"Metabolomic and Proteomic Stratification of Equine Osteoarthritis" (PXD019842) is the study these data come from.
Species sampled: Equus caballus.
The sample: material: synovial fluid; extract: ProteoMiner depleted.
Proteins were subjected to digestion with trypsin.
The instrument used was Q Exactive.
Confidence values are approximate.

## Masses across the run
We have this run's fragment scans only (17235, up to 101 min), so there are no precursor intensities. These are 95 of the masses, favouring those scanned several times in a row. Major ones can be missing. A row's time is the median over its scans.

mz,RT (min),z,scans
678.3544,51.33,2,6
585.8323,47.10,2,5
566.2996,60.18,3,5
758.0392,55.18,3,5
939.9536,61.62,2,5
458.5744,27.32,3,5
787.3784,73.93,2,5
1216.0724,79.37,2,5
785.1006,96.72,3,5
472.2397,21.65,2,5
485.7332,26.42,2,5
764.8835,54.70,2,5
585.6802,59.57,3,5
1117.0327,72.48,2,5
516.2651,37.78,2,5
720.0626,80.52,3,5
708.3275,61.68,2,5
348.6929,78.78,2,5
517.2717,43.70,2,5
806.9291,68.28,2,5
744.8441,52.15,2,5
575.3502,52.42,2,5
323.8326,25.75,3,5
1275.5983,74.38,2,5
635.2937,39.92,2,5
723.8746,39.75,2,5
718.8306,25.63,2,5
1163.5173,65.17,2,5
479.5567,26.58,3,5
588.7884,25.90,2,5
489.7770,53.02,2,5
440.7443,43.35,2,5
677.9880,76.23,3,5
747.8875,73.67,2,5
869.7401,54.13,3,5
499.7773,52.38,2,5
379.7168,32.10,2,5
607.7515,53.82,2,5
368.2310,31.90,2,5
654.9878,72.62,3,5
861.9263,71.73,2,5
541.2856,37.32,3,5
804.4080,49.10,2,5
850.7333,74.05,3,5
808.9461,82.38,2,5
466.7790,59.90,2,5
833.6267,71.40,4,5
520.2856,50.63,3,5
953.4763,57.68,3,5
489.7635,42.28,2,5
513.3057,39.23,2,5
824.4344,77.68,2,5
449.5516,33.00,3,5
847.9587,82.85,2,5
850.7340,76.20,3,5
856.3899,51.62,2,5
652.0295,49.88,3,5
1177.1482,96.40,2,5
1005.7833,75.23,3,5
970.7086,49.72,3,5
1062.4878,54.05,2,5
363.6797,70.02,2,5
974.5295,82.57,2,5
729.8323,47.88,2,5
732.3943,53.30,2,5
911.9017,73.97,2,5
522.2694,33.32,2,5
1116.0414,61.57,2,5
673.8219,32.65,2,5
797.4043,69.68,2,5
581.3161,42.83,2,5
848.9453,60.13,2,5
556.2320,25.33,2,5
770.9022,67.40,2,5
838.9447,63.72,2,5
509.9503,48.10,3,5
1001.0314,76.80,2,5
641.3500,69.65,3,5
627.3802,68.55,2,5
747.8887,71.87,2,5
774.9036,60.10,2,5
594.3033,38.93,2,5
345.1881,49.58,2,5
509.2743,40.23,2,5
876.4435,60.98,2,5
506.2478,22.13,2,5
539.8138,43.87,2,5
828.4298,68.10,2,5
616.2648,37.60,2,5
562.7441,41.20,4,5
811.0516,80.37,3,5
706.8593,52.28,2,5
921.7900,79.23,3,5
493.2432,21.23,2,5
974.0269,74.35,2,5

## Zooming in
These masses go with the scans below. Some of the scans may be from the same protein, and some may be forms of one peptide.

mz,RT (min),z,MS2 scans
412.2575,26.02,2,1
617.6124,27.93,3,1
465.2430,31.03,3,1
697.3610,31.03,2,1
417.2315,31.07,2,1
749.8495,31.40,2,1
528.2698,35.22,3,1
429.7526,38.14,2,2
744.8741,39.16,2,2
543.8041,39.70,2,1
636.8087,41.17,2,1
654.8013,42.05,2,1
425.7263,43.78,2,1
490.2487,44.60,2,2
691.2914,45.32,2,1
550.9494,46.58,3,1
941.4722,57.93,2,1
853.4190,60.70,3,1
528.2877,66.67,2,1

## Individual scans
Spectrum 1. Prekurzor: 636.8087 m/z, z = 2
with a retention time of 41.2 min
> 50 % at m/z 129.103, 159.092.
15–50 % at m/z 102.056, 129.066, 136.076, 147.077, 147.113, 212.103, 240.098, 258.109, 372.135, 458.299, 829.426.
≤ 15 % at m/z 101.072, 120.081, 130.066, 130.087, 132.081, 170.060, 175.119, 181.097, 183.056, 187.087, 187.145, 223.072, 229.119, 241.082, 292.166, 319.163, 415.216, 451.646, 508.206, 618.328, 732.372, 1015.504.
Fragment annotation:
  101.072 imm Q
  102.056 a1
  129.103 y1-H2O
  130.087 y1-NH3
  147.113 y1
  159.092 imm W
  212.103 internal PN
  240.098 b2-H2O
  241.082 b2-NH3
  258.109 b2
  372.135 internal PNC(cam)
  415.216 y7^2
  458.299 y4
  618.328 y5
  732.372 y6
  829.426 y7
  1015.504 y8
Assignment: EQWPNC(cam)PTIK - confident, 99%
From: Cathepsin B (CTSB, A0A3Q2LB56)

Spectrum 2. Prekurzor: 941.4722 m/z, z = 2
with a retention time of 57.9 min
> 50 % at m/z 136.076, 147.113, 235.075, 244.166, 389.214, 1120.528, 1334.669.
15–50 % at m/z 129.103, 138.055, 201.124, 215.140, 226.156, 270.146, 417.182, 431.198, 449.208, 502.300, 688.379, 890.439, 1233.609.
Fragment annotation:
  129.103 y1-H2O
  147.113 y1
  201.124 b2
  215.140 internal LT
  235.075 internal SM(ox)
  270.146 b3-H2O
  389.214 y3
  417.182 b4-H2O
  449.208 internal TSM(ox)L
  502.300 y4
  688.379 y5
  890.439 y7
  1120.528 y9
  1233.609 y10
  1334.669 y11
Assignment: VTSM(ox)LTITESDWLNQK - confident, 99%
From: Ig mu chain C region (IGHM, A0A3Q2H908)

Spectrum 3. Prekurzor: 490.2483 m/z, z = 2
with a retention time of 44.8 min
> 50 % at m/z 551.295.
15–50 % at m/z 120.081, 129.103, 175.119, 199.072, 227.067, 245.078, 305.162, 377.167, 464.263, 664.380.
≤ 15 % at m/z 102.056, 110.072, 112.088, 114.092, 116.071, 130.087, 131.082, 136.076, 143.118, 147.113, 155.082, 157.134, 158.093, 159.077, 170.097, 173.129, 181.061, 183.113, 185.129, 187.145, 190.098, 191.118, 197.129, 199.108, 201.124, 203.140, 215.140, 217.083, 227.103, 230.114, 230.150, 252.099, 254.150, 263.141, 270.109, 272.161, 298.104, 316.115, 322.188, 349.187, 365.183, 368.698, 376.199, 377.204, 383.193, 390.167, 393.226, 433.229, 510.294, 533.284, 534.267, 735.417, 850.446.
Fragment annotation:
  102.056 a1
  112.088 imm R-NH3
  120.081 imm F
  131.082 internal SA-CO
  157.134 internal AI-CO
  158.093 y1-NH3
  159.077 internal SA
  173.129 internal IS-CO
  175.119 y1
  183.113 internal IS-H2O
  185.129 internal AI
  201.124 internal IS
  217.083 a2
  227.067 b2-H2O
  230.114 internal SAA
  245.078 b2
  254.150 internal AIS-H2O
  272.161 internal AIS
  298.104 b3-H2O
  305.162 y2-NH3
  316.115 b3
  322.188 y2
  376.199 y3-NH3
  393.226 y3
  464.263 y4
  533.284 y5-H2O
  534.267 y5-NH3
  551.295 y5
  664.380 y6
  735.417 y7
  850.446 y8
Assignment: EDAISAAFR - confident, 99%
From: Lumican (LUM, A0A9L0T021)

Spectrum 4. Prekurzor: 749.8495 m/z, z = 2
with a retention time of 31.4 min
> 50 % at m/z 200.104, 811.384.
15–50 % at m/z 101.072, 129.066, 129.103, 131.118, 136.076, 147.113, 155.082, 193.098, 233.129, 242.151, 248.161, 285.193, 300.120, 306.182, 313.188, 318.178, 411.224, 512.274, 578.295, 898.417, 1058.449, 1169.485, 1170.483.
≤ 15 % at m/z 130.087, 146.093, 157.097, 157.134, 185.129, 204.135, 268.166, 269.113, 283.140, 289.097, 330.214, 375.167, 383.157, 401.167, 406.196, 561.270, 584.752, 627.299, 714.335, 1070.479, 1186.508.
Fragment annotation:
  101.072 a2
  129.066 b2
  129.103 y1-H2O
  130.087 y1-NH3
  136.076 imm Y
  147.113 y1
  157.134 internal AL-CO
  185.129 internal AL
  200.104 b3
  242.151 internal LQ
  248.161 y2
  285.193 a4
  289.097 internal QC(cam)
  300.120 internal PSD
  313.188 b4
  401.167 internal PSDT
  406.196 y7^2
  411.224 y3
  512.274 y4
  584.752 y10-H2O^2
  627.299 y5
  714.335 y6
  811.384 y7
  898.417 y8
  1058.449 y9
  1169.485 y10-NH3
  1170.483 y10-NH3 13C
  1186.508 y10
Assignment: AGALQC(cam)SPSDTYTK - confident, 99%
From: Talin 1 (TLN1, A0A9L0T6A2)

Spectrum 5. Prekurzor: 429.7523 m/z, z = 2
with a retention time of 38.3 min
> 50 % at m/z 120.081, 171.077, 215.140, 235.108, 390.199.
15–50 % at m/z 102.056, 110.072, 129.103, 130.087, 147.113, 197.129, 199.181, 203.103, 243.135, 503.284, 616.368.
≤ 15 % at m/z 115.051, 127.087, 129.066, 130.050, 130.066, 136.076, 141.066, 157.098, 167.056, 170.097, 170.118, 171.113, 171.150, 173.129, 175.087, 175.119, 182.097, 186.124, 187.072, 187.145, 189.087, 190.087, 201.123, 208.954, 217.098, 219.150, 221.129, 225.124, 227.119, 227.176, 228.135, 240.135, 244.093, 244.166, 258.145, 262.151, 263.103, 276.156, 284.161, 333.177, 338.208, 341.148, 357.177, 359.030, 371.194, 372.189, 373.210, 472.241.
Fragment annotation:
  102.056 a1
  129.103 y1-H2O
  130.087 y1-NH3
  147.113 y1
  215.140 a2
  225.124 b2-H2O
  228.135 internal IGG
  243.135 b2
  244.093 internal GGE
  258.145 y2-H2O
  276.156 y2
  333.177 y3
  338.208 b3-H2O
  357.177 internal IGGE
  372.189 y4-H2O
  390.199 y4
  503.284 y5
  616.368 y6
Assignment: ELLIGGEK - confident, 99%
From: Fibrinogen alpha chain (FGA, A0A3Q2HTG2)

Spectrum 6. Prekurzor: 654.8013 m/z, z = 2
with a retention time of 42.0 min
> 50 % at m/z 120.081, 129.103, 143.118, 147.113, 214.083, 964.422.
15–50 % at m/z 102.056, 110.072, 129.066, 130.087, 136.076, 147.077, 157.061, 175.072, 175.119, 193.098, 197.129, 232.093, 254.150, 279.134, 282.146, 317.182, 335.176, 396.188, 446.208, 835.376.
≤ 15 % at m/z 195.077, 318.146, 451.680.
Fragment annotation:
  102.056 imm E
  120.081 imm F
  129.066 internal GA
  129.103 y1-H2O
  130.087 y1-NH3
  147.077 a2
  147.113 y1
  157.061 b2-H2O
  175.072 b2
  214.083 b3-H2O
  232.093 b3
  318.146 y3-NH3
  335.176 y3
  446.208 y4-NH3
  835.376 y8
  964.422 y9
Assignment: SSGIEN(-nh3)GAFQGMK - possible, 45% or SSGIENGAFQ(-nh3)GMK - unlikely, 30%
The site of the modification is ambiguous.
From: Decorin (DCN, O46542), if the peptide is right

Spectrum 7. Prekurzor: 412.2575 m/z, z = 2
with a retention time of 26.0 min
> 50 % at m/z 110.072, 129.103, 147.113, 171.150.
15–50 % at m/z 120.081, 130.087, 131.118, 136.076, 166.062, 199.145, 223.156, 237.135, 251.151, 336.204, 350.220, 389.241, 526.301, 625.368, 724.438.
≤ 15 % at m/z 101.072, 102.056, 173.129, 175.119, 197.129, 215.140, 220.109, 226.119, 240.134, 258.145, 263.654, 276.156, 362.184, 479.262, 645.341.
Fragment annotation:
  102.056 imm E
  110.072 imm H
  129.103 y1-H2O
  130.087 y1-NH3
  147.113 y1
  171.150 a2
  199.145 b2
  223.156 internal HL-CO
  237.135 internal VH
  251.151 internal HL
  258.145 y2-H2O
  263.654 y4^2
  276.156 y2
  336.204 internal VVH
  350.220 internal VHL
  389.241 y3
  479.262 internal VHLE
  526.301 y4
  625.368 y5
  724.438 y6
Assignment: VVVHLEK - confident, 99%
From: Dipeptidyl peptidase 1 (CTSC, A0A3Q2LHV6)

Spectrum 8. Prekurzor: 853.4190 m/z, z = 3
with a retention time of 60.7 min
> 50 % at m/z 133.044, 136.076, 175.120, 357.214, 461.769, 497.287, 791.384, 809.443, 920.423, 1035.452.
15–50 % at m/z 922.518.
Fragment annotation:
  133.044 imm C(cam)
  175.120 y1
  461.769 b8^2
  497.287 b9^2
  791.384 y7
  809.443 b7
  920.423 y8
  922.518 b8
  1035.452 y9
Assignment: AWRPALNLAALDC(cam)ADEANTAVC(cam)R - probable, 90%
From: Sulfhydryl oxidase (QSOX1, A0A9L0RP87)

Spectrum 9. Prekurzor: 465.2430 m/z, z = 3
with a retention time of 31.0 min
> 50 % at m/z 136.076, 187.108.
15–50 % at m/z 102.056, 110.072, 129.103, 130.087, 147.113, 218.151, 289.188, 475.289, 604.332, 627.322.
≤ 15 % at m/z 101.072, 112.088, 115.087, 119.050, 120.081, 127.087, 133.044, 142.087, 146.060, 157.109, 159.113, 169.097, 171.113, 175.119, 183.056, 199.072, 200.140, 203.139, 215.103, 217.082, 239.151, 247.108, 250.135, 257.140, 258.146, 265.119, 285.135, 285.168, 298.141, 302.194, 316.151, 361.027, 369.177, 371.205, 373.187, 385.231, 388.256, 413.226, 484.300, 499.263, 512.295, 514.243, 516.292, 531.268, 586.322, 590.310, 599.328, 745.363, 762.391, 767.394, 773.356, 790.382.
Fragment annotation:
  101.072 imm Q
  102.056 imm E
  112.088 imm R-NH3
  129.103 y1-H2O
  130.087 y1-NH3
  136.076 imm Y
  147.113 y1
  171.113 internal VA
  187.108 a2
  199.072 internal ES-H2O
  200.140 y2-H2O
  215.103 b2
  217.082 internal ES
  218.151 y2
  250.135 b4^2
  258.146 internal SVA
  285.168 internal RQ
  289.188 y3
  298.141 internal ESV-H2O
  316.151 internal ESV
  371.205 b3
  388.256 y4
  413.226 internal RQQ
  475.289 y5
  499.263 b4
  512.295 internal VRQQ
  586.322 y6-H2O
  590.310 y10^2
  599.328 a5
  604.332 y6
  627.322 b5
  762.391 a6
  767.394 y7
  773.356 b6-NH3
  790.382 b6
Assignment: DVRQQYESVAAK - confident, 99%
From: Vimentin (VIM, F7B5C4)

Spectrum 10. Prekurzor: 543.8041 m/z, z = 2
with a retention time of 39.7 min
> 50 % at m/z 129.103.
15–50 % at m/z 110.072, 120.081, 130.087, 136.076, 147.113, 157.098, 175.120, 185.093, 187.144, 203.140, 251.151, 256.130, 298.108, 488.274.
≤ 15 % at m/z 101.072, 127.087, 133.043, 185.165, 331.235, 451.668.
Fragment annotation: no ion series assigned
Assignment: unassigned

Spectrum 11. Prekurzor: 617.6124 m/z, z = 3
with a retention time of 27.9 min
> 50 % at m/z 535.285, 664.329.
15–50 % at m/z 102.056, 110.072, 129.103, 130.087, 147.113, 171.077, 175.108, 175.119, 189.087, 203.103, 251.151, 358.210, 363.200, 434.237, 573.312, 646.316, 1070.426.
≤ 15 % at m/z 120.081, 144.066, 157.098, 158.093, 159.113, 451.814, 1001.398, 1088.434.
Fragment annotation:
  102.056 imm E
  110.072 imm H
  158.093 y1-NH3
  171.077 internal ST-H2O
  175.108 a2
  175.119 y1
  189.087 internal ST
  203.103 b2
  251.151 internal LH
  363.200 y3
  434.237 y4
  535.285 y5
  646.316 y6-H2O
  664.329 y6
  1001.398 b9
  1070.426 b10-H2O
  1088.434 b10
Assignment: TTDLHTC(cam)GDSVETASTR - confident, 99%
From: Pantetheinase (VNN1, F6Z129)

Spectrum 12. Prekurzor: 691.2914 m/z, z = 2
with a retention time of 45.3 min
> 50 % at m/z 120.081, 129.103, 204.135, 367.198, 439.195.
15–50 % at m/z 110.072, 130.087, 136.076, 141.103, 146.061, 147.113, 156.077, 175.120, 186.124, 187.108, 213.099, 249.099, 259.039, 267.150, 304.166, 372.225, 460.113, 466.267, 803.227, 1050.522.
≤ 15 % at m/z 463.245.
Fragment annotation:
  129.103 y1-H2O
  130.087 y1-NH3
  136.076 imm Y
  147.113 y1
  186.124 y2-H2O
  187.108 y2-NH3
  204.135 y2
  259.039 b2
  367.198 y3
  460.113 b4
  466.267 y4
  803.227 b8
Assignment: C(pyrocam)DNSDGNGLVYGK - likely, 75%
From: Integrin beta-like protein 1 (ITGBL1, A0A9L0SZM1), if the peptide is right

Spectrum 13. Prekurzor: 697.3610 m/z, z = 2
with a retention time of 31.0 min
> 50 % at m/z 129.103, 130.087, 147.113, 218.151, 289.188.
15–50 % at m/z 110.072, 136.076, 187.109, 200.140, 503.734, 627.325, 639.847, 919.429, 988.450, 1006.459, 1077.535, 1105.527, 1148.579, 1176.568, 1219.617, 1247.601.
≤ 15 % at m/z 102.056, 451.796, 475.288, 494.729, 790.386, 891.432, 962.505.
The same neutral mass as scan 9, at another charge and at about the same time. Recurring here: scan 9's b5, b6, y1, y2, y3 and y5.
Fragment annotation:
  102.056 imm E
  129.103 y1-H2O
  130.087 y1-NH3
  136.076 imm Y
  147.113 y1
  187.109 a2
  200.140 y2-H2O
  218.151 y2
  289.188 y3
  475.288 y5
  494.729 b8-H2O^2
  503.734 b8^2
  627.325 b5
  639.847 y11^2
  790.386 b6
  891.432 a7
  919.429 b7
  988.450 b8-H2O
  1006.459 b8
  1077.535 a9
  1105.527 b9
  1148.579 a10
  1176.568 b10
  1219.617 a11
  1247.601 b11
Assignment: DVRQQYESVAAK - confident, 99%
From: Vimentin (VIM, F7B5C4)

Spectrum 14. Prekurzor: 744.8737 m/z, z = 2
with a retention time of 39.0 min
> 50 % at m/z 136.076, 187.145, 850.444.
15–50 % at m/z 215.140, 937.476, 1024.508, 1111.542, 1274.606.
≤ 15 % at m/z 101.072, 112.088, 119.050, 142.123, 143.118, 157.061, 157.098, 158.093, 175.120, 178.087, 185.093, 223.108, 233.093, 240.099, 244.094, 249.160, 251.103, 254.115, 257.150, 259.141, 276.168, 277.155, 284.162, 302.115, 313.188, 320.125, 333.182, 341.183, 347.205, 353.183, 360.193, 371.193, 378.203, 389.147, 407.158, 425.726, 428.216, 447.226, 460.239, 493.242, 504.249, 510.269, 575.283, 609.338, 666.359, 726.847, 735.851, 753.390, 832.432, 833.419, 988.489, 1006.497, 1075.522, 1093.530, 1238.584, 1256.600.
Fragment annotation:
  112.088 imm R-NH3
  136.076 imm Y
  157.098 internal GV
  158.093 y1-NH3
  175.120 y1
  185.093 internal SP
  187.145 a2
  215.140 b2
  223.108 internal YS-CO
  233.093 internal YS-H2O
  249.160 internal LY-CO
  251.103 internal YS
  259.141 y2-NH3
  276.168 y2
  277.155 internal LY
  341.183 internal PSGV
  347.205 y3
  360.193 b3-H2O
  378.203 b3
  425.726 y8^2
  447.226 b4-H2O
  460.239 y9-H2O^2
  493.242 y4-NH3
  504.249 y10-NH3^2
  510.269 y4
  575.283 internal PSGVYA
  609.338 y5
  666.359 y6
  753.390 y7
  832.432 y8-H2O
  833.419 y8-NH3
  850.444 y8
  937.476 y9
  1006.497 y10-H2O
  1024.508 y10
  1093.530 y11-H2O
  1111.542 y11
  1256.600 y12-H2O
  1274.606 y12
Assignment: TLYSSSPSGVYATR - confident, 99%
From: Vimentin (VIM, F7B5C4)

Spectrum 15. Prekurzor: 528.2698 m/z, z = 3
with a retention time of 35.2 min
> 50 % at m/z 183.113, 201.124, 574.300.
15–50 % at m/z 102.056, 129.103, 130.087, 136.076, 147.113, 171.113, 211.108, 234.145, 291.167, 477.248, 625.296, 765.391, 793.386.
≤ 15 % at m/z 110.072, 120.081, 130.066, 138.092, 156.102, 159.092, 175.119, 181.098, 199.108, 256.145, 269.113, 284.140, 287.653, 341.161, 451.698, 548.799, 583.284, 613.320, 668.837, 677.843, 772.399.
Fragment annotation:
  102.056 a1
  129.103 y1-H2O
  130.087 y1-NH3
  147.113 y1
  159.092 imm W
  171.113 internal PT-CO
  181.098 internal PT-H2O
  199.108 internal PT
  201.124 a2
  211.108 b2-H2O
  234.145 y2
  256.145 internal PW-CO
  284.140 internal PW
  287.653 y5^2
  291.167 y3
  341.161 internal PWG
  477.248 y4
  548.799 y10^2
  574.300 y5
  613.320 y11^2
  625.296 b5-H2O
  668.837 y12-H2O^2
  677.843 y12^2
  772.399 y7
  793.386 b7-H2O
Assignment: EVEERPAPTPWGSK - confident, 99%
From: Actin related protein 2/3 complex subunit 1B (ARPC1B, F6RKT2)

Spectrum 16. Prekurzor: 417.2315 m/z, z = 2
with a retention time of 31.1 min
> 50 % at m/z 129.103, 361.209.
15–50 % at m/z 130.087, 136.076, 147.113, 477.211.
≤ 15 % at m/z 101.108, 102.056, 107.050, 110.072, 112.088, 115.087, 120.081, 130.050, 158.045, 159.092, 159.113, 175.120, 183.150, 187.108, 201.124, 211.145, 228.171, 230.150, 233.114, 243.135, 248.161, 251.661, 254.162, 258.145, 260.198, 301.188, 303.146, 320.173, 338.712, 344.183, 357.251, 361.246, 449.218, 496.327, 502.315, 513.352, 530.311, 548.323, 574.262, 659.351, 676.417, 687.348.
Fragment annotation:
  101.108 a1
  129.103 y1-H2O
  130.087 y1-NH3
  147.113 y1
  230.150 b2
  260.198 y2
  344.183 b6^2
  357.251 y3
  449.218 a4
  477.211 b4
  574.262 b5
  659.351 a6
  687.348 b6
Assignment: KTSC(cam)PIK - probable, 90%
From: protein-tyrosine-phosphatase (PTPRB, A0A3Q2GSG1)

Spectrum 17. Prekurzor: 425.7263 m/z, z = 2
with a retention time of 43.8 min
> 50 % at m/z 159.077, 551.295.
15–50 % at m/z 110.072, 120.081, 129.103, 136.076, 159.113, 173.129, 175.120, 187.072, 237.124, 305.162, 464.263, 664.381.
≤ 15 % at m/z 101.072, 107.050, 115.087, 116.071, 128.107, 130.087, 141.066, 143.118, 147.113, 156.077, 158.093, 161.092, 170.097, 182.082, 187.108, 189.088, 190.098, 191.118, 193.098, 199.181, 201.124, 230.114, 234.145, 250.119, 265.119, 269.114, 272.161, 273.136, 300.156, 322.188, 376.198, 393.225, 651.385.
Compared with scan 3, the neutral mass is about 129.04 Da lighter. The peaks in common include scan 3's y1, y2, y3, y4, y5 and y6. Shifted by that mass: that scan's b3 to 187.072 (b2 here).
Fragment annotation:
  120.081 imm F
  158.093 y1-NH3
  159.077 a2
  173.129 internal IS-CO
  175.120 y1
  187.072 b2
  201.124 internal IS
  230.114 internal SAA
  272.161 a3
  300.156 b3
  305.162 y2-NH3
  322.188 y2
  376.198 y3-NH3
  393.225 y3
  464.263 y4
  551.295 y5
  664.381 y6
Assignment: DAISAAFR - confident, 99%
From: Lumican (LUM, A0A9L0T021)

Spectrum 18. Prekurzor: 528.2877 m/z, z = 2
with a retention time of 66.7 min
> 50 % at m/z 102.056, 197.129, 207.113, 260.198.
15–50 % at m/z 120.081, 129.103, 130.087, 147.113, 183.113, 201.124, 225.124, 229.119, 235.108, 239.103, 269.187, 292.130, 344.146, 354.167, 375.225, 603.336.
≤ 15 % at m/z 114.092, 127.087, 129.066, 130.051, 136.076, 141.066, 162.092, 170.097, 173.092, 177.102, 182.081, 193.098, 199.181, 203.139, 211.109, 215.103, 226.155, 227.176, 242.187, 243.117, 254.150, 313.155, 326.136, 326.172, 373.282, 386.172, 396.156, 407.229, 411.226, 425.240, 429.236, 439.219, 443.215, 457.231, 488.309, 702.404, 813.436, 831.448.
Fragment annotation:
  102.056 imm E
  129.103 y1-H2O
  130.087 y1-NH3
  147.113 y1
  197.129 a2
  201.124 internal EV-CO
  207.113 b2-H2O
  211.109 internal EV-H2O
  215.103 internal VD
  225.124 b2
  229.119 internal EV
  242.187 y2-H2O
  260.198 y2
  326.136 internal EVD-H2O
  326.172 a3
  344.146 internal EVD
  354.167 b3
  375.225 y3
  443.215 internal VDID
  457.231 internal LEVD
  488.309 y4
  603.336 y5
  702.404 y6
  813.436 y7-H2O
  831.448 y7
Assignment: (pyro)-QLEVDIDIK - confident, 99%
From: Fibrinogen alpha chain (FGA, A0A3Q2HTG2)

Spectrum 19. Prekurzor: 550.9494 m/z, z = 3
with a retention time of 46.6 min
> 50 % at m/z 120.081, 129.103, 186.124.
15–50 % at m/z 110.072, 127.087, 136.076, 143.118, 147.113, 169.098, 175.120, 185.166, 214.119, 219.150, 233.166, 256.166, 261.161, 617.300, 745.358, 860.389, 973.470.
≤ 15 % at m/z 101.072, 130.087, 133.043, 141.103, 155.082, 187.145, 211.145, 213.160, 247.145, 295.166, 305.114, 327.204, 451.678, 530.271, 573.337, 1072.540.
Fragment annotation: no ion series assigned
Assignment: unknown

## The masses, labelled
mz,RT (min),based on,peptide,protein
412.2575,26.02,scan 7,VVVHLEK,CTSC
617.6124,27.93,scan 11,TTDLHTC(cam)GDSVETASTR,VNN1
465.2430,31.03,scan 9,DVRQQYESVAAK,VIM
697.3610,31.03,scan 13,DVRQQYESVAAK,VIM
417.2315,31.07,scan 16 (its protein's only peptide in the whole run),KTSC(cam)PIK,PTPRB (rests on one peptide)
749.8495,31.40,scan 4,AGALQC(cam)SPSDTYTK,TLN1
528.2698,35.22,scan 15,EVEERPAPTPWGSK,ARPC1B
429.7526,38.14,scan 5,ELLIGGEK,FGA
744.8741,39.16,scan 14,TLYSSSPSGVYATR,VIM
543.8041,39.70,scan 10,unknown,-
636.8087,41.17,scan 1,EQWPNC(cam)PTIK,CTSB
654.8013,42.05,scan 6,SSGIEN(-nh3)GAFQGMK (only a guess),"DCN, if the peptide is right"
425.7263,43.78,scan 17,DAISAAFR,LUM
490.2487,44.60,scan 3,EDAISAAFR,LUM
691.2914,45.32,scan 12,C(pyrocam)DNSDGNGLVYGK (uncertain),"ITGBL1, if the peptide is right"
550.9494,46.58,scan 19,unknown,-
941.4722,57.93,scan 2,VTSM(ox)LTITESDWLNQK,IGHM
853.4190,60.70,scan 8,AWRPALNLAALDC(cam)ADEANTAVC(cam)R,QSOX1
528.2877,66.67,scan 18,(pyro)-QLEVDIDIK,FGA

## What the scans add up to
- Scans 3 and 17: 2 peptides of Lumican (LUM, A0A9L0T021). These scans cover residues 189-197 of its 354 residues.
- Scans 5 and 18: 2 peptides of Fibrinogen alpha chain (FGA, A0A3Q2HTG2). These scans cover residues 165-173 and 547-554 of its 733 residues.
- Scans 9, 13 and 14: 2 peptides of Vimentin (VIM, F7B5C4). These scans cover residues 51-64 and 271-282 of its 471 residues.